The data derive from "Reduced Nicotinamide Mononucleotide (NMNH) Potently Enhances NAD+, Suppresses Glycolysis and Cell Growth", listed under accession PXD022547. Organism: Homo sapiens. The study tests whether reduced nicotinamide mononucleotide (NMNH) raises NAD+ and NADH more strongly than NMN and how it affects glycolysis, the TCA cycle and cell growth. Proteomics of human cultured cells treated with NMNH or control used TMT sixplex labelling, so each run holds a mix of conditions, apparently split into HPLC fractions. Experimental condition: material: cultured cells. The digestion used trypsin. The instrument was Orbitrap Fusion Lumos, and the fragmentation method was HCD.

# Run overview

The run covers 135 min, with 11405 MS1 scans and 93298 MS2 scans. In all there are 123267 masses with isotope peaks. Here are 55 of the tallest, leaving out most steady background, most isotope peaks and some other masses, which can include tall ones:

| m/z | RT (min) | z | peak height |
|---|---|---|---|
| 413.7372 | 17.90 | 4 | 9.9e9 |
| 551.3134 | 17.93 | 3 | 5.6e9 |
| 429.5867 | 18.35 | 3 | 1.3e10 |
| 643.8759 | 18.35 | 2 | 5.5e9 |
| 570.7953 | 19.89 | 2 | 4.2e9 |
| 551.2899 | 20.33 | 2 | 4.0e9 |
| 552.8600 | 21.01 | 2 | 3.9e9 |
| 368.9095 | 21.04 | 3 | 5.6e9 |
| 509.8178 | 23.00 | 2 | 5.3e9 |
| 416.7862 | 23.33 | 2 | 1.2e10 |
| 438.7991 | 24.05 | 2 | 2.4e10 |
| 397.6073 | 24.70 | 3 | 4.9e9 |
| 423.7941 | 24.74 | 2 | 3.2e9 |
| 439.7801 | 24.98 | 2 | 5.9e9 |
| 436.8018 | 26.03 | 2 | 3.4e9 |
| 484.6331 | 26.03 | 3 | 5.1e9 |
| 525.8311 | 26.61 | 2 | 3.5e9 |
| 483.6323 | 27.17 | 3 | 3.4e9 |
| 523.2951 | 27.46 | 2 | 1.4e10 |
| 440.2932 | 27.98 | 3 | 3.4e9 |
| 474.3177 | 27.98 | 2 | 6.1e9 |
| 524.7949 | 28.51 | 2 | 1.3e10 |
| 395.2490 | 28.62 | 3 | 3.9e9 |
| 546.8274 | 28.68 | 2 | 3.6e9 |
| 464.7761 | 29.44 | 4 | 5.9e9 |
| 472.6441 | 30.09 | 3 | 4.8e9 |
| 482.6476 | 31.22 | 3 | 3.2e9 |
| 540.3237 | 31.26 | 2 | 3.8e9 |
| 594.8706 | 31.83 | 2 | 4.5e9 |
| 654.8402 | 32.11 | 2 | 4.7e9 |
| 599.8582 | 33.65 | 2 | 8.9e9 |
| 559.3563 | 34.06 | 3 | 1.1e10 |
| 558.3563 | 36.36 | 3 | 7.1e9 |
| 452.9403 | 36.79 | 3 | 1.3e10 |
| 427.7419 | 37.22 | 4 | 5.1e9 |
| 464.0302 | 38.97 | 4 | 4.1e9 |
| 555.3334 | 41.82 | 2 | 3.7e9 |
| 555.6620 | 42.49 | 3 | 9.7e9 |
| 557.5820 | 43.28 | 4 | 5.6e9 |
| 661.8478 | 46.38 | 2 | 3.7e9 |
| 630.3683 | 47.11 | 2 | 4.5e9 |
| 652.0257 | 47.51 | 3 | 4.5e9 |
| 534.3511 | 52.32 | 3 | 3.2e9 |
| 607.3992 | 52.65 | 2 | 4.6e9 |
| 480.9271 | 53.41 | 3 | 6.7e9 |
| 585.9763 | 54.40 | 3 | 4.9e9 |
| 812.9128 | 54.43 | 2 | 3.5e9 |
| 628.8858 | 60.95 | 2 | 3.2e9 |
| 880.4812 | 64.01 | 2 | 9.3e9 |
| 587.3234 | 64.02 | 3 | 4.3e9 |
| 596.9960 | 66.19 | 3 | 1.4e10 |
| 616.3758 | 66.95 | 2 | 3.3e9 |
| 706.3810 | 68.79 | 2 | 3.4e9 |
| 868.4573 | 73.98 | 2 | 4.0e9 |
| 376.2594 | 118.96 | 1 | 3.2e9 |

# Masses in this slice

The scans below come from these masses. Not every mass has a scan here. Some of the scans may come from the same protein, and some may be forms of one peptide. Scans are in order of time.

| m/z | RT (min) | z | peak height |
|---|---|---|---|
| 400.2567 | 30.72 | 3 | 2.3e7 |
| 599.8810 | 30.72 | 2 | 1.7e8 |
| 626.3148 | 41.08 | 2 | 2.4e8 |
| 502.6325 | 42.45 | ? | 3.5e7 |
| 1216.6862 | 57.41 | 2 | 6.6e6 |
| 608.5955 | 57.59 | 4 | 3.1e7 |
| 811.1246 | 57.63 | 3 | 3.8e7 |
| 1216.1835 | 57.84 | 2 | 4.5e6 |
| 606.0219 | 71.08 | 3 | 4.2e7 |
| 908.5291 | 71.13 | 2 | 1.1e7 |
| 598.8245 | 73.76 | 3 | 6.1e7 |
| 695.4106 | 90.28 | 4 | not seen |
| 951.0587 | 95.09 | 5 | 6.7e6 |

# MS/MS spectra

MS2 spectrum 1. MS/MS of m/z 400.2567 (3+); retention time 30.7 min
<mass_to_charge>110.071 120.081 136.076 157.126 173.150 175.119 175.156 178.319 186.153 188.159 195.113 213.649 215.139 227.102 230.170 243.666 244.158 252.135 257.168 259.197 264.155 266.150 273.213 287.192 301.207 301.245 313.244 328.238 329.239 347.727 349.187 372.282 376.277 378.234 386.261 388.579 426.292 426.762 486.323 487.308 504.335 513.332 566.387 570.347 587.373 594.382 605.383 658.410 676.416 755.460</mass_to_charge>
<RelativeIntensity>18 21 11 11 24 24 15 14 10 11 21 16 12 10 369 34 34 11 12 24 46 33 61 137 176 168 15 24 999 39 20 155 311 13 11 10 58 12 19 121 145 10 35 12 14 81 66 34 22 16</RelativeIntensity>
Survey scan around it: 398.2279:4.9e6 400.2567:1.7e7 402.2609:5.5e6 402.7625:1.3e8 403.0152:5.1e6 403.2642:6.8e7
Fragment matches:
y1: 376.277
y2: 504.335
y3: 605.383
y4: 676.416
b1: 329.239
b2: 426.292
b4: 594.382
y2-H2O: 486.323
y2-NH3: 487.308
y2-NH3^2: 244.158
y3-H2O: 587.373
y4-H2O: 658.410
y5-H2O: 755.460
y5-H2O^2: 378.234
y6-H2O^2: 426.762
a1: 301.245
a4: 566.387
int PP: 195.113
int PPA: 266.150
whole tag: 230.170
Assignment: (tmt)-VPPATQK(tmt) (99%)

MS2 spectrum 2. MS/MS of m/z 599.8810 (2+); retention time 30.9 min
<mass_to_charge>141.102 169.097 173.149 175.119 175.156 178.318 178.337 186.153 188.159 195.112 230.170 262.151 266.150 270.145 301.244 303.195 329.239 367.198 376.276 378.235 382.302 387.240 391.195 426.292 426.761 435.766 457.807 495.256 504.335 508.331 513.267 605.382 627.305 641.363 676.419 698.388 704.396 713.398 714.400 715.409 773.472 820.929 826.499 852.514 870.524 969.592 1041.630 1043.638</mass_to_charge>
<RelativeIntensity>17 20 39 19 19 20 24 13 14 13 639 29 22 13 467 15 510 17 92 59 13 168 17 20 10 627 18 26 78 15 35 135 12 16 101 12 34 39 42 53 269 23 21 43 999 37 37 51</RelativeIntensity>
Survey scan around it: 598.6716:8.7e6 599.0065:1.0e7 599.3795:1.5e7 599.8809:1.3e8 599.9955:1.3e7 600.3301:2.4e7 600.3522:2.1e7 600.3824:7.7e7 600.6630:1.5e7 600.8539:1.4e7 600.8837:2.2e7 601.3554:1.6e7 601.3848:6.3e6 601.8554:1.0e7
Same neutral mass as scan 1, at another charge and at about the same time. Shared peaks include scan 1's b1, b2, y1, y2, y3 and y4.
Fragment matches:
y1: 376.276
y2: 504.335
y3: 605.382
y4: 676.419
y5: 773.472
y5^2: 387.240
y6: 870.524
y6^2: 435.766
b1: 329.239
b2: 426.292
y5-H2O^2: 378.235
y6-H2O: 852.514
y6-H2O^2: 426.761
a1: 301.244
int PA-CO: 141.102
int PA: 169.097
int PP: 195.112
int PPA: 266.150
int PAT: 270.145
int PPAT: 367.198
int PPATQ: 495.256
whole tag: 230.170
Assignment: (tmt)-VPPATQK(tmt) (99%)

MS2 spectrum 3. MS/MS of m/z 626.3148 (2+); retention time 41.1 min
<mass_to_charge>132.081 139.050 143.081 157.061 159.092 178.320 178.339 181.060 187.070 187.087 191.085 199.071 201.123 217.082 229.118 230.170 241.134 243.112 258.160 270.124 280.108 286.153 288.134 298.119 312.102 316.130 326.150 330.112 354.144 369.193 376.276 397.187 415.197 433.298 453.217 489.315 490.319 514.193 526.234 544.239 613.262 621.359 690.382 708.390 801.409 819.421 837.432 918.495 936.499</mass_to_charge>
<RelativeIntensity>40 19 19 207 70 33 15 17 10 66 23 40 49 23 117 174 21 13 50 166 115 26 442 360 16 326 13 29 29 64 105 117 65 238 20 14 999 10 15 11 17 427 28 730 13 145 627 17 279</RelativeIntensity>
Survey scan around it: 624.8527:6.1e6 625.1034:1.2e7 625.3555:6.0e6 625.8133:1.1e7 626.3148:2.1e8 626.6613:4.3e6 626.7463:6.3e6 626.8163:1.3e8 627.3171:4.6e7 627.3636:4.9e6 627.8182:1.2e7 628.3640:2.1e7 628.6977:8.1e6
Fragment matches:
y1: 376.276
y2: 433.298
y3: 490.319
y4: 621.359
y5: 708.390
y6: 837.432
y7: 936.499
b2: 316.130
b3: 415.197
b4: 544.239
y5-H2O: 690.382
y6-H2O: 819.421
y7-H2O: 918.495
b2-H2O: 298.119
b3-H2O: 397.187
b4-H2O: 526.234
b5-H2O: 613.262
a2: 288.134
int ES-H2O: 199.071
int VE-CO: 201.123
int ES: 217.082
int VE: 229.118
int WV-CO: 258.160
int WV: 286.153
immonium W: 159.092
whole tag: 230.170
Assignment: EWVESMGGK(tmt) (99%)

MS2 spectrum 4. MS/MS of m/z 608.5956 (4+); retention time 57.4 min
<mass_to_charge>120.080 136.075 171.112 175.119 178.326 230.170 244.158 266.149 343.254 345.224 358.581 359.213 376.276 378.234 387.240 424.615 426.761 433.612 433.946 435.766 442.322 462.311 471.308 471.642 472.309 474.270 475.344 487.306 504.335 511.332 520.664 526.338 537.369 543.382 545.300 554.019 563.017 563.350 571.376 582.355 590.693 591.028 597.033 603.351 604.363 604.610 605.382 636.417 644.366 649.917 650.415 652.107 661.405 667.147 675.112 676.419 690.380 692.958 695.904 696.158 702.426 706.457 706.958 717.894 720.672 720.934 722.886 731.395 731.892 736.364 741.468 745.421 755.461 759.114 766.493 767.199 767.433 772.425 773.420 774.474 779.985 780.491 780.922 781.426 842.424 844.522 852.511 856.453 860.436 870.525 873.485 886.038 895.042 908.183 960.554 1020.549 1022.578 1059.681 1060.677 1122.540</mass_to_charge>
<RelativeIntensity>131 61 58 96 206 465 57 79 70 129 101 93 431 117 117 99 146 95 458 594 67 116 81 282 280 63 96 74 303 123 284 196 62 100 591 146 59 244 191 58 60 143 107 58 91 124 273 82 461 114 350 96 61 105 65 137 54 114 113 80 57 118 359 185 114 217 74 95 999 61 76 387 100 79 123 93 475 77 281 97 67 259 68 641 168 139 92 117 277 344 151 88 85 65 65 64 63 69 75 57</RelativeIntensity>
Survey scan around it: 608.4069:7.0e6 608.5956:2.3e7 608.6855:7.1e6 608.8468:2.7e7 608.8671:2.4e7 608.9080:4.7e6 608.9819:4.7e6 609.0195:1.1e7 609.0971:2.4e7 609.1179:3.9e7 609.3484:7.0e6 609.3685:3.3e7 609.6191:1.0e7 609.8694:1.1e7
Relative to scan 1, this peptide measures about 1232.61 Da heavier. Shared peaks include scan 1's y1, y2, y3 and y4.
Fragment matches:
y1: 376.276
y2: 504.335
y3: 605.382
y4: 676.419
y5^2: 387.240
y6: 870.525
y6^2: 435.766
b1: 359.213
b3: 644.366
b5: 860.436
b9^2: 731.892
b10^2: 781.426
y2-NH3: 487.306
y2-NH3^2: 244.158
y5-H2O: 755.461
y5-H2O^2: 378.234
y6-H2O: 852.511
y6-H2O^2: 426.761
b5-H2O: 842.424
b9-H2O^2: 722.886
b10-H2O^2: 772.425
int PPA: 266.149
int GGK(tmt): 472.309
int GGK(tmt)V: 571.376
int MGGK(tmt): 603.351
whole tag: 230.170
Assignment: (tmt)-EWVESMGGK(tmt)VPPATQK(tmt) (99%)

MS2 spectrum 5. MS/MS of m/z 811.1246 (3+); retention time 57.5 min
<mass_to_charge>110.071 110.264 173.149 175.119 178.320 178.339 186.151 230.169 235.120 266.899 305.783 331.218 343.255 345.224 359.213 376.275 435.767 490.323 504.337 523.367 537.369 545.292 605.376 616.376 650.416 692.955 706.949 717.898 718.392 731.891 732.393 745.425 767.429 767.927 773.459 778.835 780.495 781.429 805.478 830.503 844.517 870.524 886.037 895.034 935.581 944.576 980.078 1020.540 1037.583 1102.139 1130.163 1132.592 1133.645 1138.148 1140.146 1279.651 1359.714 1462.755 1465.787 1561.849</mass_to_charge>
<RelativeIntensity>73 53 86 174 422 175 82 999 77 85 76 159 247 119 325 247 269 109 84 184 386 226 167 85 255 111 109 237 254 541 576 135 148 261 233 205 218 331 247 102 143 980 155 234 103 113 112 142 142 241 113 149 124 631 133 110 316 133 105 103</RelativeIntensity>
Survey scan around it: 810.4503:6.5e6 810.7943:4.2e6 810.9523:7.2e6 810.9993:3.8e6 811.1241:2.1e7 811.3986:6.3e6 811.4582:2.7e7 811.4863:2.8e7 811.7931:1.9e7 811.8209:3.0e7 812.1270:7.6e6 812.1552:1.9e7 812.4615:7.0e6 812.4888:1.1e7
Same neutral mass as scan 4, at another charge and at about the same time. Recurring here: scan 4's b1, b9^2, b10^2, y1, y2, y3, y6 and y6^2.
Fragment matches:
y1: 376.275
y2: 504.337
y3: 605.376
y5: 773.459
y6: 870.524
y6^2: 435.767
b1: 359.213
b2: 545.292
b9: 1462.755
b9^2: 731.891
b10: 1561.849
b10^2: 781.429
a1: 331.218
a3: 616.376
whole tag: 230.169
b9^2+i: 732.393
Assignment: (tmt)-EWVESMGGK(tmt)VPPATQK(tmt) (99%)

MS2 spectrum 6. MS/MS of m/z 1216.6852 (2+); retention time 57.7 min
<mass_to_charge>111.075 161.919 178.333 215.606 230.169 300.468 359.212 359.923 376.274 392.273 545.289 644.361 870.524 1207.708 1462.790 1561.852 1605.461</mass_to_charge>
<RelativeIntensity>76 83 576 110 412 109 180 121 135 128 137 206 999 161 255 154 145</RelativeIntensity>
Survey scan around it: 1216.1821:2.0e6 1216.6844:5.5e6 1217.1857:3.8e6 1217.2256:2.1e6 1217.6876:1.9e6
Fragment matches:
y1: 376.274
y6: 870.524
b1: 359.212
b2: 545.289
b3: 644.361
b9: 1462.790
b10: 1561.852
whole tag: 230.169
Assignment: (tmt)-EWVESMGGK(tmt)VPPATQK(tmt) picked at isotope +1 (90%)

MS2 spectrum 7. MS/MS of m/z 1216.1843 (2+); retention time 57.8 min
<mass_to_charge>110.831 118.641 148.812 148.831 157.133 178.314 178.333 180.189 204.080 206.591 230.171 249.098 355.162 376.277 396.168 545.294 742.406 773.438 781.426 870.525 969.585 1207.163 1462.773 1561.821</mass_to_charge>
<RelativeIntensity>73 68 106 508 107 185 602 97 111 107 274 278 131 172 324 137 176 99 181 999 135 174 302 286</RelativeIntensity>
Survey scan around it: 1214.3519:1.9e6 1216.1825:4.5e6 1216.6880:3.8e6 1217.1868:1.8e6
The same neutral mass as scan 4, at another charge and at about the same time. Shared peaks include scan 4's b10^2, y1 and y6.
Fragment matches:
y1: 376.277
y6: 870.525
y7: 969.585
b2: 545.294
b9: 1462.773
b10: 1561.821
b10^2: 781.426
precursor-H2O^2: 1207.163
whole tag: 230.171
Assignment: (tmt)-EWVESMGGK(tmt)VPPATQK(tmt) (90%)

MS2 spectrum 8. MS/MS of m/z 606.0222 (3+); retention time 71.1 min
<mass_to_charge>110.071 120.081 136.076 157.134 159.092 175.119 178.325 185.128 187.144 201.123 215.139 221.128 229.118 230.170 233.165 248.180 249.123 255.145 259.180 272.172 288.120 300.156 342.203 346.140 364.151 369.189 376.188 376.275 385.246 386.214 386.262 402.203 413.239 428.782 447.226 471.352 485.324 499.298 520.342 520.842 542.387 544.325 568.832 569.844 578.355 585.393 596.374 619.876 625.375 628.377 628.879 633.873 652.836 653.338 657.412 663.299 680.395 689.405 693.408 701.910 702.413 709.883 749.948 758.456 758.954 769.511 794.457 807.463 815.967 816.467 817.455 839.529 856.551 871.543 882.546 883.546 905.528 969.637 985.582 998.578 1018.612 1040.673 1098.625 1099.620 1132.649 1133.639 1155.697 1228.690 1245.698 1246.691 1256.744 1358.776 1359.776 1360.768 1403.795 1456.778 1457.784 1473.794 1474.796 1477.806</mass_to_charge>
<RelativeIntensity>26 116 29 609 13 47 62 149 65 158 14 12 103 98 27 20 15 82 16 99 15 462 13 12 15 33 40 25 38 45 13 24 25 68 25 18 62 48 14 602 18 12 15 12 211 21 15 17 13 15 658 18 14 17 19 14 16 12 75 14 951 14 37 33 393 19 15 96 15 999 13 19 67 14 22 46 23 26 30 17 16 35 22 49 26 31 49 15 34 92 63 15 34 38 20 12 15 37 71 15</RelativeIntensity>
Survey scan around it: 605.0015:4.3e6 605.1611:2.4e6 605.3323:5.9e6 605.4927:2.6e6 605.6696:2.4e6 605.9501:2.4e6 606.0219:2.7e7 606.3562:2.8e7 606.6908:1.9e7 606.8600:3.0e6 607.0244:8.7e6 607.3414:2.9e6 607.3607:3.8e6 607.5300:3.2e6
Fragment matches:
y1: 175.119
y2: 272.172
y3: 386.214
y4: 499.298
y5: 856.551
y5^2: 428.782
y6: 969.637
y6^2: 485.324
y7: 1040.673
y7^2: 520.842
y8: 1155.697
y8^2: 578.355
y9: 1256.744
y9^2: 628.879
y10^2: 702.413
y11^2: 758.954
y12^2: 816.467
b2: 185.128
b3: 300.156
b4: 413.239
y2-NH3: 255.145
y3-NH3: 369.189
y5-NH3: 839.529
y8-NH3^2: 569.844
y9-H2O^2: 619.876
y10-H2O^2: 693.408
y11-H2O^2: 749.948
y12-H2O^2: 807.463
a2: 157.134
a4: 385.246
int ID-CO: 201.123
int FT-CO: 221.128
int ID: 229.118
int FT: 249.123
int TDA: 288.120
int IDL: 342.203
int FTD-H2O: 346.140
int FTD: 364.151
int DLF: 376.188
int IK(tmt): 471.352
int AIK(tmt): 542.387
int K(tmt)LN: 585.393
int DAIK(tmt): 657.412
immonium F: 120.081
whole tag: 230.170
Assignment: AIDLFTDAIK(tmt)LNPR (99%)

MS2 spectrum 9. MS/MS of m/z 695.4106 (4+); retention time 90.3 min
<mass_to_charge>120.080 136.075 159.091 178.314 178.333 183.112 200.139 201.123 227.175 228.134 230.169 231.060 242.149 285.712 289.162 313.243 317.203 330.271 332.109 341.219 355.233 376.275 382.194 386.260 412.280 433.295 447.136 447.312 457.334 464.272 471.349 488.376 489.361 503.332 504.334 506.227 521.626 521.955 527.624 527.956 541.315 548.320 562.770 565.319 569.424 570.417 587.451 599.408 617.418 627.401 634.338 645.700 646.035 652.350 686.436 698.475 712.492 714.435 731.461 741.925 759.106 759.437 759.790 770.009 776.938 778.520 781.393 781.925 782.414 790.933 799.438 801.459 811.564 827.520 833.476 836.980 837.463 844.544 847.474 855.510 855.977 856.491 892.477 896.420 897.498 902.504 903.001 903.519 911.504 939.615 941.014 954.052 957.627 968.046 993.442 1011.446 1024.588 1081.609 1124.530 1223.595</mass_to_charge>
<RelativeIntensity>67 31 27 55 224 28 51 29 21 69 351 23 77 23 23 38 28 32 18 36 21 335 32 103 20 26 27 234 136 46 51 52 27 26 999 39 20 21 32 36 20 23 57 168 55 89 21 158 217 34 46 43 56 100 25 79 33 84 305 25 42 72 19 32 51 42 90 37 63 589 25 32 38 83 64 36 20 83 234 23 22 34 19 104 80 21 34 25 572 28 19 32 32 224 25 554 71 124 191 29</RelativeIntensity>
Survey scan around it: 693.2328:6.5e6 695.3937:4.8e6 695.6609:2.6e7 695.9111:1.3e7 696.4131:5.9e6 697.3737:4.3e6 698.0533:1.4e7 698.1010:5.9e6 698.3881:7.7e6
Fragment matches:
y1: 376.275
y2: 447.312
y3: 504.334
y4: 617.418
y5: 731.461
y6: 844.544
y7: 957.627
y10^2: 778.520
b1: 317.203
b2: 464.272
b3: 565.319
b4: 652.350
b5: 781.393
b6: 896.420
b7: 1011.446
b8: 1124.530
b9: 1223.595
b10^2: 790.933
b11^2: 847.474
b12^2: 911.504
b13^2: 968.046
b14^2: 1024.588
b15^2: 1081.609
y4-H2O: 599.408
y5-NH3: 714.435
y6-NH3: 827.520
y10-NH3^2: 770.009
b4-H2O: 634.338
b7-H2O: 993.442
b10-H2O^2: 781.925
b10-NH3^2: 782.414
b12-H2O^2: 902.504
int LN-CO: 200.139
int IL: 227.175
int LN: 228.134
int DD: 231.060
int LQ: 242.149
int SED: 332.109
int ILN: 341.219
int LQI: 355.233
int SEDD: 447.136
int VK(tmt): 457.334
int K(tmt)L: 471.349
int LVK(tmt): 570.417
int VK(tmt)LQ: 698.475
int K(tmt)LQI: 712.492
immonium F: 120.080
whole tag: 230.169
b12-H2O^2+i: 903.001
Assignment: (tmt)-SFTSEDDLVK(tmt)LQILNLGAK(tmt) (99%)

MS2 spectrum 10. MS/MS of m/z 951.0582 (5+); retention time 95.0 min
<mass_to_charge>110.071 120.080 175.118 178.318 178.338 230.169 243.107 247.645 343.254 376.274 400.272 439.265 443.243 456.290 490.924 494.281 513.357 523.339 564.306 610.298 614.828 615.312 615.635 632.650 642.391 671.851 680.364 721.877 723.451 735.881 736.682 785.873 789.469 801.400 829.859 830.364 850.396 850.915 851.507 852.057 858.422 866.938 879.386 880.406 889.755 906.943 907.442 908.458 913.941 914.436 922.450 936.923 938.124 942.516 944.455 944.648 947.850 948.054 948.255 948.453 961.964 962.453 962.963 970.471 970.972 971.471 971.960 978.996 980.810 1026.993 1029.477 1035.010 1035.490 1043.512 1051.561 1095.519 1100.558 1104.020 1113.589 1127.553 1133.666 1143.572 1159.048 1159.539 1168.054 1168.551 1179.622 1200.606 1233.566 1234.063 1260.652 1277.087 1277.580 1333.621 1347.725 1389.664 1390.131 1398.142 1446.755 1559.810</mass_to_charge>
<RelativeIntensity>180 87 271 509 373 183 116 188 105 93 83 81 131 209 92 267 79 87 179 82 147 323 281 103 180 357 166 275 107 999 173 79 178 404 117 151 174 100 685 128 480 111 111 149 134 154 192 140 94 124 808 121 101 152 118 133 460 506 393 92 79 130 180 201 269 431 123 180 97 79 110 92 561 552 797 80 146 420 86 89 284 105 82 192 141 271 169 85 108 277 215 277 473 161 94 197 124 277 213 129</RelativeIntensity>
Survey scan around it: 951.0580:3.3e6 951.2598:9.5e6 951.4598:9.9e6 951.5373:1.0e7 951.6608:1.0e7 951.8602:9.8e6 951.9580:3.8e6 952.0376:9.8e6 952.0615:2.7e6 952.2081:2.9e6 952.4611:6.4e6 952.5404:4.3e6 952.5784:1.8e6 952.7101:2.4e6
Fragment matches:
y1: 175.118
y3: 494.281
y3^2: 247.645
y12^2: 785.873
y13^2: 850.396
y14^2: 906.943
y15^2: 970.972
y16^2: 1035.490
y17^2: 1104.020
y18^2: 1168.054
y19^2: 1233.566
y20^2: 1277.087
y21^2: 1333.621
y22^2: 1398.142
b5^2: 443.243
b7^2: 564.306
b8^2: 614.828
b9^2: 671.851
b10^2: 735.881
b11^2: 801.400
b12^2: 858.422
b13^2: 922.450
b14^2: 978.996
b15^2: 1043.512
b17^2: 1143.572
y15-H2O^2: 961.964
y15-NH3^2: 962.453
y18-H2O^2: 1159.048
y18-NH3^2: 1159.539
b13-NH3^2: 913.941
b14-NH3^2: 970.471
int NQ: 243.107
immonium H: 110.071
immonium F: 120.080
whole tag: 230.169
y14^2+i: 907.442
b13-NH3^2+i: 914.436
y15-NH3^2+i: 962.963
y15^2+i: 971.471
y18^2+i: 1168.551
y19^2+i: 1234.063
y20^2+i: 1277.580
Assignment: (tmt)-C(cam)LRPEELTNQMNQIEISMQHEQLEESFQELVEDYRR (98%)

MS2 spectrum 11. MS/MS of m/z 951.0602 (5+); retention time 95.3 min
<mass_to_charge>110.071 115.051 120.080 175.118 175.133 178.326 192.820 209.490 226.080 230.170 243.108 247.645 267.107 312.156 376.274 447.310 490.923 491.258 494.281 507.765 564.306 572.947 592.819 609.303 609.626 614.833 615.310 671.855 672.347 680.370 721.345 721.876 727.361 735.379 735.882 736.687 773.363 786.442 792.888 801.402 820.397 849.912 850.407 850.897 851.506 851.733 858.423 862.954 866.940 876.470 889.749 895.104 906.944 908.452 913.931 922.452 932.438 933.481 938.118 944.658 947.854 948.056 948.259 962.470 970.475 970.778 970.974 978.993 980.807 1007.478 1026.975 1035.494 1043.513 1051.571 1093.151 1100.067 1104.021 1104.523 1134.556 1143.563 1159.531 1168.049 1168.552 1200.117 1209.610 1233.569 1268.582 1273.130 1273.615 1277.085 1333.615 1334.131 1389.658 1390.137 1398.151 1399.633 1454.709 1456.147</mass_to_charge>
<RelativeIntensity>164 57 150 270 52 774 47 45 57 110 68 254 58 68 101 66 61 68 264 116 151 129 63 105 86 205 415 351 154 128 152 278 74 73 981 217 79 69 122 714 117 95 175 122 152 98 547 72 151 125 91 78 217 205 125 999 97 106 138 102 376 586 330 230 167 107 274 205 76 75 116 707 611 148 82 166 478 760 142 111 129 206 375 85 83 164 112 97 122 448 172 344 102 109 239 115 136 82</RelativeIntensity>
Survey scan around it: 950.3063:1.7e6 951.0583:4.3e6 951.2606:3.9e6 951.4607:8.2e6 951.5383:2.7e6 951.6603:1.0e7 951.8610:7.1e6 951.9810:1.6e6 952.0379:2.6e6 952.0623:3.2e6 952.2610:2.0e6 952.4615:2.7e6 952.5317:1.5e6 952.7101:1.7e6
The same precursor as scan 10 and at about the same time. The peaks in common include that scan's y15^2, y16^2, y17^2, y18^2, y19^2, y20^2, y21^2 and y22^2.
Fragment matches:
y1: 175.118
y3: 494.281
y3^2: 247.645
y4: 609.303
y11^2: 721.345
y13^2: 850.407
y14^2: 906.944
y15^2: 970.974
y16^2: 1035.494
y17^2: 1104.021
y18^2: 1168.049
y19^2: 1233.569
y20^2: 1277.085
y20^3: 851.733
y21^2: 1333.615
y22^2: 1398.151
y22^3: 932.438
y23^2: 1454.709
b6^2: 507.765
b7^2: 564.306
b8^2: 614.833
b9^2: 671.855
b10^2: 735.882
b11^2: 801.402
b12^2: 858.423
b13^2: 922.452
b14^2: 978.993
b15^2: 1043.513
b16^2: 1100.067
b17^2: 1143.563
b19^2: 1273.130
y6-NH3: 820.397
y7-NH3: 933.481
y15-NH3^2: 962.470
y16-NH3^2: 1026.975
y18-NH3^2: 1159.531
y20-NH3^2: 1268.582
y22-NH3^2: 1389.658
b10-NH3^2: 727.361
b11-NH3^2: 792.888
b12-NH3^2: 849.912
b13-NH3^2: 913.931
b14-NH3^2: 970.475
b17-H2O^2: 1134.556
int NQ: 243.108
int HE: 267.107
immonium H: 110.071
immonium F: 120.080
whole tag: 230.170
y17^2+i: 1104.523
y18^2+i: 1168.552
Assignment: (tmt)-C(cam)LRPEELTNQMNQIEISMQHEQLEESFQELVEDYRR (99%)

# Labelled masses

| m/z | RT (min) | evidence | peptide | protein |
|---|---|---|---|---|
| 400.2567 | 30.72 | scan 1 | (tmt)-VPPATQK(tmt) | ST13 (or a close relative) |
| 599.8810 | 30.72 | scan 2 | (tmt)-VPPATQK(tmt) | ST13 (or a close relative) |
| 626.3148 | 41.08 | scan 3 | EWVESMGGK(tmt) | ST13 (or a close relative) |
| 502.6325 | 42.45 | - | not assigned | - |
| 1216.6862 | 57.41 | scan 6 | (tmt)-EWVESMGGK(tmt)VPPATQK(tmt) picked at isotope +1 | ST13 (or a close relative) |
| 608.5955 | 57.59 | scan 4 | (tmt)-EWVESMGGK(tmt)VPPATQK(tmt) | ST13 (or a close relative) |
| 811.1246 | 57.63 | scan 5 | (tmt)-EWVESMGGK(tmt)VPPATQK(tmt) | ST13 (or a close relative) |
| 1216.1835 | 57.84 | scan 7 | (tmt)-EWVESMGGK(tmt)VPPATQK(tmt) | ST13 (or a close relative) |
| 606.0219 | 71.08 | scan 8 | AIDLFTDAIK(tmt)LNPR | ST13 (or a close relative) |
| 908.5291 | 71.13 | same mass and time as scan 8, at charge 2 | AIDLFTDAIK(tmt)LNPR | ST13 (or a close relative) |
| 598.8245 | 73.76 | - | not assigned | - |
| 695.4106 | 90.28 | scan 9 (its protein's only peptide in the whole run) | (tmt)-SFTSEDDLVK(tmt)LQILNLGAK(tmt) | AP3B1 (rests on one peptide) |
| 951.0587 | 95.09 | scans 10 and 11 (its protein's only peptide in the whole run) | (tmt)-C(cam)LRPEELTNQMNQIEISMQHEQLEESFQELVEDYRR | HAT1 (rests on one peptide) |

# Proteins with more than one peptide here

- Scans 1, 2, 3, 4, 5, 6, 7 and 8: 4 peptides of Hsc70-interacting protein (ST13, P50502). These scans cover residues 33-48 and 133-146 of its 369 residues. Each could also come from a close relative.